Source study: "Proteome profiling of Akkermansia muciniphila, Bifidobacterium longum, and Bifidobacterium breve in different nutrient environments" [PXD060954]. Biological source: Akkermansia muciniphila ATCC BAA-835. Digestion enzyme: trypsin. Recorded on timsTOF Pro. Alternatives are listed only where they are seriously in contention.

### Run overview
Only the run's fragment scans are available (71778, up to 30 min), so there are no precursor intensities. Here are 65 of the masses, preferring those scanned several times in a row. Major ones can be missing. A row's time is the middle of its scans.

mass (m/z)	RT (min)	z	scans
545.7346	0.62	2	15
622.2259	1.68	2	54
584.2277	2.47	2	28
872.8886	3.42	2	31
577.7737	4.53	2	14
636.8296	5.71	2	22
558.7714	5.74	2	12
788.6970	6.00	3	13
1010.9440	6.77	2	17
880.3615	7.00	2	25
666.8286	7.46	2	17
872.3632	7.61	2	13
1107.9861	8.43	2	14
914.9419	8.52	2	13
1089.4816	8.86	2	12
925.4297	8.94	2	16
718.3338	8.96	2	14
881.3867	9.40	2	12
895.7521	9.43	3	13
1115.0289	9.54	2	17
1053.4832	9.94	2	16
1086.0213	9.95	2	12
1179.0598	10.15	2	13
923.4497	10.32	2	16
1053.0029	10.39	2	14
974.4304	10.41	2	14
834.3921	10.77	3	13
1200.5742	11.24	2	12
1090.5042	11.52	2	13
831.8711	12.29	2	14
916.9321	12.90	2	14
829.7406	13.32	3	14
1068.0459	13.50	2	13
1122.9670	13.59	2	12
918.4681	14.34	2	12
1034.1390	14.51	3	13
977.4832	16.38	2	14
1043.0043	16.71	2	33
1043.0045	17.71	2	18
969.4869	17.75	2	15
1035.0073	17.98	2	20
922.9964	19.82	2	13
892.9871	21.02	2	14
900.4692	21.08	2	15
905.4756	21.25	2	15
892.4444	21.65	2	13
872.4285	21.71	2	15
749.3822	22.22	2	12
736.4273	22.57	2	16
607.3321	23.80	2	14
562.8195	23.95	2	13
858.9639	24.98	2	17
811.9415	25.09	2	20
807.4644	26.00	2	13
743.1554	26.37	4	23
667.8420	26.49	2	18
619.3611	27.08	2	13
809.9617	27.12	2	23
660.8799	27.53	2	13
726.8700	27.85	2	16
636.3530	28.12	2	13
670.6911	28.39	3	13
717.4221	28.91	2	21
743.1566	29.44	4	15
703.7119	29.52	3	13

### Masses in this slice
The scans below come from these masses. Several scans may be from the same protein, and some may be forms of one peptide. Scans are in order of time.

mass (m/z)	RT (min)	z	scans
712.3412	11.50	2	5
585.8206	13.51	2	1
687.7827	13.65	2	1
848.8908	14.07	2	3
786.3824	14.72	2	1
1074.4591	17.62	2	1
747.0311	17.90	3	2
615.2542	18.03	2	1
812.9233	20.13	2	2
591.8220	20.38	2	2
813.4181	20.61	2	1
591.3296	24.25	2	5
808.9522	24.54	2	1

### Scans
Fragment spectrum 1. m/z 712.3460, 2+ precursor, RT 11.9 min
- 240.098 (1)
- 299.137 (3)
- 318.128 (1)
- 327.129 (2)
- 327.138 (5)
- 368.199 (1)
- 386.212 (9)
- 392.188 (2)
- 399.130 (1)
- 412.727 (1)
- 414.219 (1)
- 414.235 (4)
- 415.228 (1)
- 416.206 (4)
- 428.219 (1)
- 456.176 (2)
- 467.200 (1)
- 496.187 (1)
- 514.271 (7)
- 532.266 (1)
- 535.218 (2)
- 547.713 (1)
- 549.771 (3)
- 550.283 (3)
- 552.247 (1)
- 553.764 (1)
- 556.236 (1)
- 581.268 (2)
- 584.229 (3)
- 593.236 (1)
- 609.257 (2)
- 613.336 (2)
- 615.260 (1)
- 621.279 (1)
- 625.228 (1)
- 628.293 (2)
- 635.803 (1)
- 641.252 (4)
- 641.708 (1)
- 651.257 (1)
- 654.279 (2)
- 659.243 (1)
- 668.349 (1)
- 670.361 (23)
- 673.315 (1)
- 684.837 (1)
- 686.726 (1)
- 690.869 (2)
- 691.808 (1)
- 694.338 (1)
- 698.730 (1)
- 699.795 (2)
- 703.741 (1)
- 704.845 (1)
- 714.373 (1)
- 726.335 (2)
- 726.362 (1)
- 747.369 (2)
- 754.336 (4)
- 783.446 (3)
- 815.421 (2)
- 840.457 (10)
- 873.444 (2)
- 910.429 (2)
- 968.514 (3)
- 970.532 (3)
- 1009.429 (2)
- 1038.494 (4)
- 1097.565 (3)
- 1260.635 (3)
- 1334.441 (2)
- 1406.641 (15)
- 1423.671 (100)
Proposed peptides:
* YYEQGIGVQPNR	0.90
Fragment annotation: 670.361 (y6), 840.457 (y8), 386.212 (y3), 514.271 (y4), 327.138 (b2), 641.252 (b5), 1038.494 (b9), 754.336 (b6), 584.229 (b4), 299.137 (a2), 1097.565 (y10), 783.446 (y7), 1260.635 (y11), 968.514 (y9), 613.336 (y5), 910.429 (b8), 456.176 (b3), 556.236 (a4)

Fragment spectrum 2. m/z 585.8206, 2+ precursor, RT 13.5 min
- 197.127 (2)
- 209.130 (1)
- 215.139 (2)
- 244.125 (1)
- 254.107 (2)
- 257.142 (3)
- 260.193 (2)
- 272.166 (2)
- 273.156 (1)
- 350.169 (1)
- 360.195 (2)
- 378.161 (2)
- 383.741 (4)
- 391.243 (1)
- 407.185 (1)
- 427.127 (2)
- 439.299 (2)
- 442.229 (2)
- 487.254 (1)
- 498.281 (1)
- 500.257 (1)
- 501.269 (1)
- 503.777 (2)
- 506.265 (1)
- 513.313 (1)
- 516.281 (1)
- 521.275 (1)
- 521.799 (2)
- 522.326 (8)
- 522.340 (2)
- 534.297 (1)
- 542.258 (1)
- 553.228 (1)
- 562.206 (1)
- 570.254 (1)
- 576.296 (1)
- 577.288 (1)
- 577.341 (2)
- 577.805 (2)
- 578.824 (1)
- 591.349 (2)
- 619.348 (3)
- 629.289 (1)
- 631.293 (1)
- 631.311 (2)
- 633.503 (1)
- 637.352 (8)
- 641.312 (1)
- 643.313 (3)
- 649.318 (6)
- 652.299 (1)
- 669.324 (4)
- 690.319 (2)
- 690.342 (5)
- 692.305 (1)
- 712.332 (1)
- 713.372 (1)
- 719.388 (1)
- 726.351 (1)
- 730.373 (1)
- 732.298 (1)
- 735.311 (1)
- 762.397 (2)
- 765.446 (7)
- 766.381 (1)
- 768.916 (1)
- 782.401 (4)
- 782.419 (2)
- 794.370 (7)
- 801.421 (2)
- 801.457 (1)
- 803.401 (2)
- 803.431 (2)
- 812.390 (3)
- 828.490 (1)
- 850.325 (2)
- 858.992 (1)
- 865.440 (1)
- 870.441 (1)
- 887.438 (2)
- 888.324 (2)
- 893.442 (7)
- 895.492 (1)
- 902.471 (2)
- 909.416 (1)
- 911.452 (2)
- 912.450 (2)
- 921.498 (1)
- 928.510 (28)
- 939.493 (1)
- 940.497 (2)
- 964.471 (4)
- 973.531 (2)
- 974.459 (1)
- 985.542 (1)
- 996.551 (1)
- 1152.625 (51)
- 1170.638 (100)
Proposed peptides:
* ELYKDYVLK	0.99
Fragment annotation: 1170.638 (parent), 928.510 (y7), 522.326 (y4), 637.352 (y5), 765.446 (y6), 893.442 (b7-H2O), 794.370 (b6-H2O), 649.318 (b5), 812.390 (b6), 619.348 (y5-H2O), 911.452 (b7), 215.139 (a2), 631.311 (b5-H2O), 260.193 (y2), 378.161 (int(DYV)), 516.281 (b4-H2O), 534.297 (b4), 570.254 (int(YKDY))

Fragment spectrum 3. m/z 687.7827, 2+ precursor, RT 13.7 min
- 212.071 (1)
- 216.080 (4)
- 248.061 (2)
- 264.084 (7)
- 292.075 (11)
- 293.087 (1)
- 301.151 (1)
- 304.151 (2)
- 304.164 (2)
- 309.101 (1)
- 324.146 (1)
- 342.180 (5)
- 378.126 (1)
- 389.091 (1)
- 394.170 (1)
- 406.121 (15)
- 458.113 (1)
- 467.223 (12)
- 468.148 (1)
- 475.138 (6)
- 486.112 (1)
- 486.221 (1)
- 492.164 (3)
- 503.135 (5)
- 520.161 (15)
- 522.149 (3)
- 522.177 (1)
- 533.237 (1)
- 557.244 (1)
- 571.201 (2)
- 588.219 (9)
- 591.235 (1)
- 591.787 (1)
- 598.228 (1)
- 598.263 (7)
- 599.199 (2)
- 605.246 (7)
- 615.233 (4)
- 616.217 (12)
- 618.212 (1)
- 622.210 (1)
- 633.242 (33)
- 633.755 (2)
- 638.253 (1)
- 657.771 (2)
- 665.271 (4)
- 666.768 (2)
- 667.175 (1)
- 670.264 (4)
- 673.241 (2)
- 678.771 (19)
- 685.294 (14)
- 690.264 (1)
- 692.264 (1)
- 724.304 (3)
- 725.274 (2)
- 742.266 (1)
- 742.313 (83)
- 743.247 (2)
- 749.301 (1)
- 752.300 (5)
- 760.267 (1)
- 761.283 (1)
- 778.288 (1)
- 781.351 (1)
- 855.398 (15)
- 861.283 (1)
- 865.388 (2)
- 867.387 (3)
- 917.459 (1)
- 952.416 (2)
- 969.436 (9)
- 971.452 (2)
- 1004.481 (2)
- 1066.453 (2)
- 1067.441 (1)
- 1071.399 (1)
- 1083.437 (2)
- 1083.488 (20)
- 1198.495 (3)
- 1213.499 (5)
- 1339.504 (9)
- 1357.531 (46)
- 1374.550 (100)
Proposed peptides:
* C(+57.02)MNNLGSMYER	0.99
Fragment annotation: 1374.550 (parent), 742.313 (y6), 633.242 (b5), 1083.488 (y9), 678.771 (parent-H2O(2+)), 520.161 (b4), 855.398 (y7), 406.121 (b3), 685.294 (y5), 616.217 (b5-NH3), 467.223 (y3), 292.075 (b2), 969.436 (y8), 605.246 (a5), 598.263 (y4), 264.084 (a2), 503.135 (b4-NH3), 615.233 (b5-H2O), 724.304 (y6-H2O), 492.164 (a4), 952.416 (y8-NH3), 304.164 (y2), 1066.453 (y9-NH3), 673.241 (b6-NH3), 1071.399 (b9), 690.264 (b6), 378.126 (a3), 389.091 (b3-NH3), 760.267 (b7-NH3), 533.237 (y9-H2O(2+))

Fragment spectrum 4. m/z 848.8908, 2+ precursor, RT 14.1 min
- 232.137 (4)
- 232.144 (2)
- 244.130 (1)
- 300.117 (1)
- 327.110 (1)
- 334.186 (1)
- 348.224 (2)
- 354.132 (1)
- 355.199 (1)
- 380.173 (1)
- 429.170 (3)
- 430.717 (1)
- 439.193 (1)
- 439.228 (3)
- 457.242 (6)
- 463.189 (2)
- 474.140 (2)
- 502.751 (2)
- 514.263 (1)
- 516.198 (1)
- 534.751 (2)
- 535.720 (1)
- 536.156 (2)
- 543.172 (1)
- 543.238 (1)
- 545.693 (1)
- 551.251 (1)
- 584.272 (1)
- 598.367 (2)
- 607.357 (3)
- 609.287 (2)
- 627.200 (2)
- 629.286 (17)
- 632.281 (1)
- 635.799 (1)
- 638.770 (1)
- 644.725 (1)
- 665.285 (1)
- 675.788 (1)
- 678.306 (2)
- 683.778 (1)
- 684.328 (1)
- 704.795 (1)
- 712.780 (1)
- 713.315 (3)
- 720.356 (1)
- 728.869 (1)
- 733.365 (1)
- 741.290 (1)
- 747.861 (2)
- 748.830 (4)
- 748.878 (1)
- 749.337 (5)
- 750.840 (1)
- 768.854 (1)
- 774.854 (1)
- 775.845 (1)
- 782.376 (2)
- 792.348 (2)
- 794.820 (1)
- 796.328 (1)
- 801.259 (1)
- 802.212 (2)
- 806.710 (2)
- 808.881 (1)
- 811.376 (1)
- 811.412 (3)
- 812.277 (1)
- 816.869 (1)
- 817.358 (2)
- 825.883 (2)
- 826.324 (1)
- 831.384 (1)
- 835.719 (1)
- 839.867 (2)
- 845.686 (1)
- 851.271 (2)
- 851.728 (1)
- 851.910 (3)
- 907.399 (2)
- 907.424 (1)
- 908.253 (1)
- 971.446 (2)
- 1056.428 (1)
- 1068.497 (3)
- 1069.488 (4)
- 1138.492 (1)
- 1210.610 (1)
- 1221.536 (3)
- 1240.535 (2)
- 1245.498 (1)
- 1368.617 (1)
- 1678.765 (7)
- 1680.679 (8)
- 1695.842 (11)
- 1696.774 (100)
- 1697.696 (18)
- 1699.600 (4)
Proposed peptides:
* LSAGQGDPC(+57.02)GM(+15.99)YVLGR	0.99
Fragment annotation: 1696.774 (parent), 629.286 (b7), 457.242 (b5), 749.337 (y14(2+) 13C), 748.830 (y14(2+)), 232.137 (y2), 1068.497 (y9), 811.412 (y7), 439.228 (b5-H2O), 607.357 (y5), 713.315 (y13(2+)), 1240.535 (y11), 971.446 (y8), 534.751 (y9(2+)), 502.751 (y9-CH4SO(2+)), 792.348 (y15(2+)), 1368.617 (y12), 675.788 (y12-H2O(2+)), 514.263 (b6), 704.795 (y13-NH3(2+))

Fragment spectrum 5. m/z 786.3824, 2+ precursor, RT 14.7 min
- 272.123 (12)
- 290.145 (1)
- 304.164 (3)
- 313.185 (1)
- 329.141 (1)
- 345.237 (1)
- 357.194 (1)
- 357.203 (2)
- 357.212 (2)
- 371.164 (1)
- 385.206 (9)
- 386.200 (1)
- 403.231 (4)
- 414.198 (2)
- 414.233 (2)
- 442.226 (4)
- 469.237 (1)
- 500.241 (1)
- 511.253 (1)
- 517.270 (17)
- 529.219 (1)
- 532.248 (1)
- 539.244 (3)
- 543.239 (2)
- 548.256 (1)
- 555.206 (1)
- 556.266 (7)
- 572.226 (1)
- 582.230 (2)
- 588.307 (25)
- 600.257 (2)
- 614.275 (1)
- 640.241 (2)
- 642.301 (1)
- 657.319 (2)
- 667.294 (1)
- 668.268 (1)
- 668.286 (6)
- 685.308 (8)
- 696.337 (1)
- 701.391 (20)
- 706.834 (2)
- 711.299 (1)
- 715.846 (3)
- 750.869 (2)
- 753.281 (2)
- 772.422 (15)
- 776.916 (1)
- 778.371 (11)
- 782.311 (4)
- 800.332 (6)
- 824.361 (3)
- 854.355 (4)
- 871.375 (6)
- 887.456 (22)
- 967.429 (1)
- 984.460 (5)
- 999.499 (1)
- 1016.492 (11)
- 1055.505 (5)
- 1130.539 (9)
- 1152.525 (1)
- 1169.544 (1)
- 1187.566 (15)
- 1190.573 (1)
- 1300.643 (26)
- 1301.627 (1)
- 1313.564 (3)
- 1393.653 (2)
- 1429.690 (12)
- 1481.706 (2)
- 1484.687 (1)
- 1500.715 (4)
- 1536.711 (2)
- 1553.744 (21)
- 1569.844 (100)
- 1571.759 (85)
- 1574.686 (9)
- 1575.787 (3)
Proposed peptides:
* AAELGNEDALANVER	0.99
Fragment annotation: 1571.759 (parent), 1300.643 (y12), 588.307 (y5), 887.456 (y8), 701.391 (y6), 517.270 (y4), 1187.566 (y11), 772.422 (y7), 272.123 (b3), 1429.690 (y13), 1016.492 (y9), 385.206 (b4), 1130.539 (y10), 685.308 (b7), 556.266 (b6), 871.375 (b9), 800.332 (b8), 668.286 (b7-NH3), 1055.505 (b11), 984.460 (b10), 854.355 (b9-NH3), 442.226 (b5), 403.231 (y3), 1500.715 (y14), 539.244 (b6-NH3), 304.164 (y2), 357.212 (a4), 750.869 (y14(2+)), 706.834 (y13-NH3(2+)), 414.233 (a5), 657.319 (a7), 414.198 (int(ELGN)), 1169.544 (b12), 667.294 (b7-H2O), 386.200 (y3-NH3), 967.429 (b10-NH3), 1152.525 (b12-NH3), 500.241 (y4-NH3)

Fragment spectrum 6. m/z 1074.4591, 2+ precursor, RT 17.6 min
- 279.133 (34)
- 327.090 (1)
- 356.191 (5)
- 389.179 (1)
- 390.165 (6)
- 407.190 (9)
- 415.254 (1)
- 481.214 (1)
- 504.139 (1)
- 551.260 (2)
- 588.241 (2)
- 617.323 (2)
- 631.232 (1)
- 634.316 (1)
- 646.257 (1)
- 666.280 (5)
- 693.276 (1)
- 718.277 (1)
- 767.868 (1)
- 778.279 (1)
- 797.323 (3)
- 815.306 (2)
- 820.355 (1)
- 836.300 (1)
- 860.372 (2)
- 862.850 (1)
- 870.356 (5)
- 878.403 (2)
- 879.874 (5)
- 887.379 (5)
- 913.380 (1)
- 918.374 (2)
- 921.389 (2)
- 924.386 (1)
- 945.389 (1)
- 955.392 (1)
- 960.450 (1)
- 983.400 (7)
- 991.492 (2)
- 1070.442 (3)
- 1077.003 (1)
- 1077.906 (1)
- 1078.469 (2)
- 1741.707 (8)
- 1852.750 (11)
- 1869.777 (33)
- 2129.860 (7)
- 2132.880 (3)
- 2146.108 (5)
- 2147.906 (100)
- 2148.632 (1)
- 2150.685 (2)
Proposed peptides:
* GHVDAADMWSSNNENLQPY	0.99
Fragment annotation: 2147.906 (parent), 279.133 (y2), 1869.777 (b17), 1852.750 (b17-NH3), 407.190 (y3), 1741.707 (b16), 983.400 (b9), 390.165 (y3-NH3), 356.191 (int(NLQ)), 666.280 (b7), 797.323 (b8), 1070.442 (b10), 1078.469 (y9), 860.372 (y7-NH3), 551.260 (b6), 389.179 (y3-H2O), 693.276 (b13(2+)), 634.316 (y5), 862.850 (b16-NH3(2+))

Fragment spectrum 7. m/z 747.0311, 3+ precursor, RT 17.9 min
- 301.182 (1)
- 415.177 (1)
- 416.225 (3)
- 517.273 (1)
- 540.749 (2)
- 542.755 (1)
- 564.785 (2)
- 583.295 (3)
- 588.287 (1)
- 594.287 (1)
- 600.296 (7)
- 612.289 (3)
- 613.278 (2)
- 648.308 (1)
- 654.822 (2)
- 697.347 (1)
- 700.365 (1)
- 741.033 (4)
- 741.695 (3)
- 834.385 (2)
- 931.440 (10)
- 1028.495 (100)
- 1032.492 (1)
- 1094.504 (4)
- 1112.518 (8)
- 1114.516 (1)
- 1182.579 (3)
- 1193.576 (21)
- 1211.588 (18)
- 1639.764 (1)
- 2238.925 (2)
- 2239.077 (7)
Proposed peptides:
* GKGEDIPADAGTVPPWMTPSGR	0.90
Fragment annotation: 1028.495 (y9), 1193.576 (b13-H2O), 1211.588 (b13), 931.440 (y8), 1112.518 (b12), 600.296 (b6), 2239.077 (parent), 1094.504 (b12-H2O), 741.033 (parent-H2O(3+)), 416.225 (y4), 654.822 (b14(2+)), 834.385 (y7), 613.278 (int(PPWMT)), 1639.764 (y16), 697.347 (b7), 415.177 (int(PWM)), 648.308 (y6), 517.273 (y5)

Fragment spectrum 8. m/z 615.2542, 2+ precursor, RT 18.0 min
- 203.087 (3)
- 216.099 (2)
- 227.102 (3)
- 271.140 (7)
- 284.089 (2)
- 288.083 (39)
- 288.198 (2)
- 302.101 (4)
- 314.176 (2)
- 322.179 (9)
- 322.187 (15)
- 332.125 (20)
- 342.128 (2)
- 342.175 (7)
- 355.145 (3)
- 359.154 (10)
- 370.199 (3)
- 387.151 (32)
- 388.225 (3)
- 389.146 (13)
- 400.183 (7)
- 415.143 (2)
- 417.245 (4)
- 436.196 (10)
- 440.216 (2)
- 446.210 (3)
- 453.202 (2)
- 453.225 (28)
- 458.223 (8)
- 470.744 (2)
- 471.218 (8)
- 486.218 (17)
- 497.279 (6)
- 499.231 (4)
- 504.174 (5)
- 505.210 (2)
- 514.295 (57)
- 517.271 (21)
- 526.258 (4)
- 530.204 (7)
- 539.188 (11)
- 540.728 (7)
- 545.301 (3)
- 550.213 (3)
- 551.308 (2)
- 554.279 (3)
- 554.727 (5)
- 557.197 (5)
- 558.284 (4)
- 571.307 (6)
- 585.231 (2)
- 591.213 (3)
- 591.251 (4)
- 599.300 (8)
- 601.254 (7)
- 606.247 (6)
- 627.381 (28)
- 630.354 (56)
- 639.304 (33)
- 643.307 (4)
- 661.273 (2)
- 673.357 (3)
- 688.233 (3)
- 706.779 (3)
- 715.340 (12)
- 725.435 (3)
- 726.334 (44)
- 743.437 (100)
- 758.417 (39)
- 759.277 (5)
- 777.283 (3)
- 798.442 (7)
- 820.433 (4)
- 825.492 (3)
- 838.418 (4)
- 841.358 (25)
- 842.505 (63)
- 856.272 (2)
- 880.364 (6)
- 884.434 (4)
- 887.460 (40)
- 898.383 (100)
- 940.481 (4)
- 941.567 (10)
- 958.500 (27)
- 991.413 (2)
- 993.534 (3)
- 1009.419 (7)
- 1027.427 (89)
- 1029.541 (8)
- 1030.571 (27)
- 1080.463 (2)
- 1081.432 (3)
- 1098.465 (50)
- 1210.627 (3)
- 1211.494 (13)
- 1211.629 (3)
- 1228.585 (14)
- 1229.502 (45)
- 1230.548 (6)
Proposed peptides:
* MAEGDSWMFR	0.99
Fragment annotation: 898.383 (y7), 1027.427 (y8), 1098.465 (y9), 1229.502 (parent), 726.334 (y5), 639.304 (y4), 453.225 (y3), 841.358 (y6), 332.125 (b3), 322.187 (y2), 389.146 (b4), 436.196 (y3-NH3), 1009.419 (y8-H2O), 540.728 (y9-H2O(2+)), 606.247 (parent-H2O(2+)), 880.364 (y7-H2O), 504.174 (b5), 759.277 (b7-H2O), 1081.432 (y9-NH3), 203.087 (b2), 777.283 (b7), 1080.463 (y9-H2O), 505.210 (y8-H2O(2+))

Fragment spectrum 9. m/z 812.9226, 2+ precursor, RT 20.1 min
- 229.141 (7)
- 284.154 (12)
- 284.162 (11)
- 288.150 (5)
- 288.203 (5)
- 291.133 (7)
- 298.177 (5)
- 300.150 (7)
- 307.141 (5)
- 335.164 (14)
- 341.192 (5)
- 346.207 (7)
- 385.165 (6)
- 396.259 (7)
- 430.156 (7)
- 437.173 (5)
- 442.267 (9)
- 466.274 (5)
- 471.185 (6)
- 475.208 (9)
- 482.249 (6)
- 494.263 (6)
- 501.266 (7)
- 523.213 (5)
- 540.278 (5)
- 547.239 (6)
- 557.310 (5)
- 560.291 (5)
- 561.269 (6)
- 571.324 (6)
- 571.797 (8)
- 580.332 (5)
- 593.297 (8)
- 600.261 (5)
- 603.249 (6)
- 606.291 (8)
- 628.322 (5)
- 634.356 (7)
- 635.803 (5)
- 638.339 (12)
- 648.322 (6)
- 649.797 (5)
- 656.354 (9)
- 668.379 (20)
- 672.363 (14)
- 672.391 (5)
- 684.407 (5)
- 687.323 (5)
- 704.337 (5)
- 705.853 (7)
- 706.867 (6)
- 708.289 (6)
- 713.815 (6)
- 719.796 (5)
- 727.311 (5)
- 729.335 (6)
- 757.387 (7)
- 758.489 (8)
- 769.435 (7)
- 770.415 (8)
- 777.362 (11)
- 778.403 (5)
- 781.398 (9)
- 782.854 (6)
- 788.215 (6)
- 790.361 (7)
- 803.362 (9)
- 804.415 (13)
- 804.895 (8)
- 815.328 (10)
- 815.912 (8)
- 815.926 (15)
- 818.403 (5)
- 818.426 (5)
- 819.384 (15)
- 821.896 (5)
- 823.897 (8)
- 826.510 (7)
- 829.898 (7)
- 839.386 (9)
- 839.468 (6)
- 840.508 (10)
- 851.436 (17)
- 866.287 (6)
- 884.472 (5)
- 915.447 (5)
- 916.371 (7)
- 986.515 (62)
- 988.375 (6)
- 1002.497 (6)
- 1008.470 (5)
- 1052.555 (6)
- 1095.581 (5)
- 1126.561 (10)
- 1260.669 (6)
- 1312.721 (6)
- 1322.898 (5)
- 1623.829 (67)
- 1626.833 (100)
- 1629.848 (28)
Proposed peptides:
* LTLNGGDANTPPWLR	0.90
Fragment annotation: 668.379 (y5), 804.415 (parent-NH3(2+)), 1126.561 (y10), 442.267 (b4), 839.386 (b9-NH3), 769.435 (y6), 705.853 (y13(2+)), 571.324 (y4), 288.203 (y2)

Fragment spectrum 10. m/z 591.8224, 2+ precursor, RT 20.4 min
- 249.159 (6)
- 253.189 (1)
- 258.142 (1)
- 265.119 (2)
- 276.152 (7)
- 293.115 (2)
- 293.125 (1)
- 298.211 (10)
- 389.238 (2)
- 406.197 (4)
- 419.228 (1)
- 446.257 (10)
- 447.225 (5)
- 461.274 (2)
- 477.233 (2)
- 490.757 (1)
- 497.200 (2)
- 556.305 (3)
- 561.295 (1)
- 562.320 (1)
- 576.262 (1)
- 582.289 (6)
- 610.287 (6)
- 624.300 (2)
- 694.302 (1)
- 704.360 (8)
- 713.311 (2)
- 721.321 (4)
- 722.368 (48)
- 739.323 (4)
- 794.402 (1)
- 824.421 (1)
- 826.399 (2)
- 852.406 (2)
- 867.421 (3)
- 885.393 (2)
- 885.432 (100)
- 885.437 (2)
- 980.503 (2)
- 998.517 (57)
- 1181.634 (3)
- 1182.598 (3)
Proposed peptides:
* ALIYEFGLEK	0.99
Fragment annotation: 998.517 (y8), 722.368 (y6), 446.257 (y4), 298.211 (b3), 704.360 (y6-H2O), 276.152 (y2), 447.225 (int(EFGL)), 406.197 (int(IYE)), 556.305 (y9(2+)), 867.421 (y7-H2O), 389.238 (y3), 497.200 (int(YEFG)), 461.274 (b4), 885.437 (y7), 980.503 (y8-H2O), 794.402 (b7), 258.142 (y2-H2O), 490.757 (y8-H2O(2+))

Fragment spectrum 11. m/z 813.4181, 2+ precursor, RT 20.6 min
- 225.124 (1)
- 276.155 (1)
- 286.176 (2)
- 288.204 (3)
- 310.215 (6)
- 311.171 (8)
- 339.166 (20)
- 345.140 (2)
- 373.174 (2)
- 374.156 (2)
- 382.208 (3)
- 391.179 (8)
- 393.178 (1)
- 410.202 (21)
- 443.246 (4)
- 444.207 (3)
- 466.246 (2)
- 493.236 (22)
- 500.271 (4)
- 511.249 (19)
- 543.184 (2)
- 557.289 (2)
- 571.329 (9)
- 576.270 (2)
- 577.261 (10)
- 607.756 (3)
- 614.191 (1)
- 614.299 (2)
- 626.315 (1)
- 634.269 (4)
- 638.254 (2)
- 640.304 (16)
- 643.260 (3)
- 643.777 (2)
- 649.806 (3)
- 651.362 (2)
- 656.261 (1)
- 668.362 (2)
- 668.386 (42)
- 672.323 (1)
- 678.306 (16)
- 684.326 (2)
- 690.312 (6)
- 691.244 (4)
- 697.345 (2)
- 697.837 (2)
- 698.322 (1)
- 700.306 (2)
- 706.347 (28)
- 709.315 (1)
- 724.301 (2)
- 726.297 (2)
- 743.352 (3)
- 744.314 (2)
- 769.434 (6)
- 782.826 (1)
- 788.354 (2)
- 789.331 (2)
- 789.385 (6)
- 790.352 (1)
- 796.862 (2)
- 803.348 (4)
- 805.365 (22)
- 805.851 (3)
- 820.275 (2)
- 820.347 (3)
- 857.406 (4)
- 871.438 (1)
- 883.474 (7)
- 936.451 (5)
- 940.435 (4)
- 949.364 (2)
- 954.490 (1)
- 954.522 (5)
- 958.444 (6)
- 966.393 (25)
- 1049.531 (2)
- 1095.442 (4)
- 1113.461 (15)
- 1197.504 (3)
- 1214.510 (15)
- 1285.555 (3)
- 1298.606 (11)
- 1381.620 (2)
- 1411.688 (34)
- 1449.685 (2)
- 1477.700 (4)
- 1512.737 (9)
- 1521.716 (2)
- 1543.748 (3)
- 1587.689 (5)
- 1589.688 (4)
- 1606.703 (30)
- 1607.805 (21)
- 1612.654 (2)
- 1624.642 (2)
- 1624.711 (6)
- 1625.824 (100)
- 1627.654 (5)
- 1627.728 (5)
Relative to scan 9, the neutral mass is about 0.99 Da heavier. The peaks in common include that scan's y2, y4, y5 and y6. Moved by the same mass, divided by the ion's charge: that scan's b4 to 443.246, y13(2+) to 706.347.
Proposed peptides:
* LTLN(+0.98)GGDANTPPWLR	0.99
Fragment annotation: 1625.824 (parent), 668.386 (y5), 1411.688 (y13), 706.347 (y13(2+)), 410.202 (int(NTPP)), 1298.606 (y12), 571.329 (y4), 1512.737 (y14), 883.474 (y7), 769.434 (y6), 958.444 (b10), 310.215 (b3-H2O), 954.522 (y8), 857.406 (b9), 500.271 (b5), 443.246 (b4), 940.435 (b10-H2O), 288.204 (y2), 649.806 (y12(2+)), 743.352 (b8), 697.837 (y13-NH3(2+)), 557.289 (b6), 651.362 (y5-NH3), 697.345 (y13-H2O(2+)), 672.323 (b7)

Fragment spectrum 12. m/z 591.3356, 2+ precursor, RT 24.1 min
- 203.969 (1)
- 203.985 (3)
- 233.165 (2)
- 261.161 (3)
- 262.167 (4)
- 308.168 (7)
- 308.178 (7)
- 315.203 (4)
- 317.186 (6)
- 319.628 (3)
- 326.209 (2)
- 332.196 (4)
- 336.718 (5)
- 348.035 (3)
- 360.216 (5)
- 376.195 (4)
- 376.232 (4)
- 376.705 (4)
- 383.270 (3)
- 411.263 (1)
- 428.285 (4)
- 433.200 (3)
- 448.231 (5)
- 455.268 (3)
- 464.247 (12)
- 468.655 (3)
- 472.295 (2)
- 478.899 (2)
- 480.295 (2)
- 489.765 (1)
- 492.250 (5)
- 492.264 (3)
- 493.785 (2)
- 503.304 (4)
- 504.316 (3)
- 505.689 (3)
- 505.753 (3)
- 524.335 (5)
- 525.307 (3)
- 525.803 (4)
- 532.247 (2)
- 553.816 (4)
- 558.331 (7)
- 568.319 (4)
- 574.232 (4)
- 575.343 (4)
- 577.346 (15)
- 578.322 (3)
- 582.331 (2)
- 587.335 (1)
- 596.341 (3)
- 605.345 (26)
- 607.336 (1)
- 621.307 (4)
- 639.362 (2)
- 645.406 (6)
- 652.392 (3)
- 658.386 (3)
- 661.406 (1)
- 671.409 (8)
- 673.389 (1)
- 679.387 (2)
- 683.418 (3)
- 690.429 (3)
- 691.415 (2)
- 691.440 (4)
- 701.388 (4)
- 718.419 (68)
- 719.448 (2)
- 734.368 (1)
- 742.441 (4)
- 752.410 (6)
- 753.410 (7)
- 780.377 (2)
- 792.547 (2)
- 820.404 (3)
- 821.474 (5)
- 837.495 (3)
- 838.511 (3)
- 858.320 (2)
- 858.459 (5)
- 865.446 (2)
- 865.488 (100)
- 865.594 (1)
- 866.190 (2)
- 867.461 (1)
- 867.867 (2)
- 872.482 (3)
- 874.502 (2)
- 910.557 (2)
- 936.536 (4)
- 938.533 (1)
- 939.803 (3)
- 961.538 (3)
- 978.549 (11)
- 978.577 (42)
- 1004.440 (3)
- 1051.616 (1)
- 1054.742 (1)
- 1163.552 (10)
Proposed peptides:
* GHIPSLLFLAN	0.99
Fragment annotation: 865.488 (b8), 718.419 (b7), 978.577 (b9), 605.345 (b6), 577.346 (y5), 464.247 (y4), 671.409 (int(PSLLFL)), 308.168 (b3), 317.186 (y3), 492.250 (b5), 553.816 (y10-H2O(2+)), 332.196 (int(FLA)), 525.803 (b10(2+) 13C), 261.161 (int(LF)), 525.307 (b10(2+)), 690.429 (y6), 837.495 (a8), 233.165 (int(LF-CO)), 582.331 (parent-H2O(2+)), 874.502 (y8), 673.389 (y6-NH3), 587.335 (b6-H2O)

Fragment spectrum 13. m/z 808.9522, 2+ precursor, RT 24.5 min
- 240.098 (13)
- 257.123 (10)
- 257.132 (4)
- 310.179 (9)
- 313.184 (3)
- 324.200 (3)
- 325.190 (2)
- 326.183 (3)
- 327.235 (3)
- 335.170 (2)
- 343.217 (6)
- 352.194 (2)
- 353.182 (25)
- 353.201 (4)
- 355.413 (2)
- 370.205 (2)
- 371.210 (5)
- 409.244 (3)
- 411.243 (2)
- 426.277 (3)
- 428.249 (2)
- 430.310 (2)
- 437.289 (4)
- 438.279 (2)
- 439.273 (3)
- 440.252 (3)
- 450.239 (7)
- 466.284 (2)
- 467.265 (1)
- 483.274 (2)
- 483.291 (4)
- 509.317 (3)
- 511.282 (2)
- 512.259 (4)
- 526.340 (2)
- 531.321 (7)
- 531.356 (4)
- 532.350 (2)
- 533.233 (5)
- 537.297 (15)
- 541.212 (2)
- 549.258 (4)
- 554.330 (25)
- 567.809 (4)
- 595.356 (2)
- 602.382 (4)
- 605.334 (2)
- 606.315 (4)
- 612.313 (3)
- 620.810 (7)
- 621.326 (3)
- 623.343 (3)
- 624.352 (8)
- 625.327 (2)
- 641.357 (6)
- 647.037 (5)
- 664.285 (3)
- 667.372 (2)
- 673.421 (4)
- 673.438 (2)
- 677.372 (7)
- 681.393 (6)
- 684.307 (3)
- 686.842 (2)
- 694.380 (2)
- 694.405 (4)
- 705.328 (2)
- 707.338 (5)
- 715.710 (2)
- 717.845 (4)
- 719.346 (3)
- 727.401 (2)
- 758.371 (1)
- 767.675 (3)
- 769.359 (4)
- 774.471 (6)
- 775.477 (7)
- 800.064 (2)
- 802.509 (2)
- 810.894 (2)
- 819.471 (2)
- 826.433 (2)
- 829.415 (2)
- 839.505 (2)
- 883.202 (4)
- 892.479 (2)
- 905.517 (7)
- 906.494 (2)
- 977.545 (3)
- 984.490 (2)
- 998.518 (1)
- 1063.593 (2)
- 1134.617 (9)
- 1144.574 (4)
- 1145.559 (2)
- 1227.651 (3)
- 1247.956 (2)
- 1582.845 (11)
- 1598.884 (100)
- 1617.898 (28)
Proposed peptides:
* QQLLASAMTAATALVK	0.99
Fragment annotation: 353.182 (b3-NH3), 554.330 (b5), 537.297 (b5-NH3), 240.098 (b2-NH3), 257.123 (b2), 1134.617 (y12), 624.352 (y13(2+)), 905.517 (y9), 641.357 (b6), 774.471 (y8), 602.382 (y6), 567.809 (y12(2+)), 531.356 (y5), 483.291 (b4), 673.421 (y7), 623.343 (b6-H2O), 430.310 (y4), 352.194 (b3-H2O), 370.205 (b3), 694.380 (b7-H2O), 1063.593 (y11)

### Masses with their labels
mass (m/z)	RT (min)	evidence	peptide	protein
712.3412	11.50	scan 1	YYEQGIGVQPNR	Sel1 domain protein repeat-containing protein (B2UPU2)
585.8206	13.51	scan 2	ELYKDYVLK	Sel1 domain protein repeat-containing protein (B2UPU2)
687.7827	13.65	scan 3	C(+57.02)MNNLGSMYER	Sel1 domain protein repeat-containing protein (B2UPU2)
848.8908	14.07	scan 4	LSAGQGDPC(+57.02)GM(+15.99)YVLGR	Sel1 domain protein repeat-containing protein (B2UPU2)
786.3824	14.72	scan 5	AAELGNEDALANVER	Sel1 domain protein repeat-containing protein (B2UPU2)
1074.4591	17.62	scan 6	GHVDAADMWSSNNENLQPY	Sel1 domain protein repeat-containing protein (B2UPU2)
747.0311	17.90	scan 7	GKGEDIPADAGTVPPWMTPSGR	Sel1 domain protein repeat-containing protein (B2UPU2)
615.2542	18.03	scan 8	MAEGDSWMFR	Sel1 domain protein repeat-containing protein (B2UPU2)
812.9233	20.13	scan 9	LTLNGGDANTPPWLR	Sel1 domain protein repeat-containing protein (B2UPU2)
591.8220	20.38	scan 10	ALIYEFGLEK	Sel1 domain protein repeat-containing protein (B2UPU2)
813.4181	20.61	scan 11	LTLN(+0.98)GGDANTPPWLR	Sel1 domain protein repeat-containing protein (B2UPU2)
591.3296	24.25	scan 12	GHIPSLLFLAN	Sel1 domain protein repeat-containing protein (B2UPU2)
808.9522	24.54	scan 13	QQLLASAMTAATALVK	Sel1 domain protein repeat-containing protein (B2UPU2)

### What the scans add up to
- Scans 1, 2, 3, 4, 5, 6, 7, 8, 9, 10, 11, 12 and 13: 12 peptides of Sel1 domain protein repeat-containing protein (Amuc_2163, B2UPU2). These scans cover residues 537-562, 564-573, 578-596, 607-617, 644-658, 664-685, 736-751, 764-784, 868-878 and 896-910 of its 920 residues.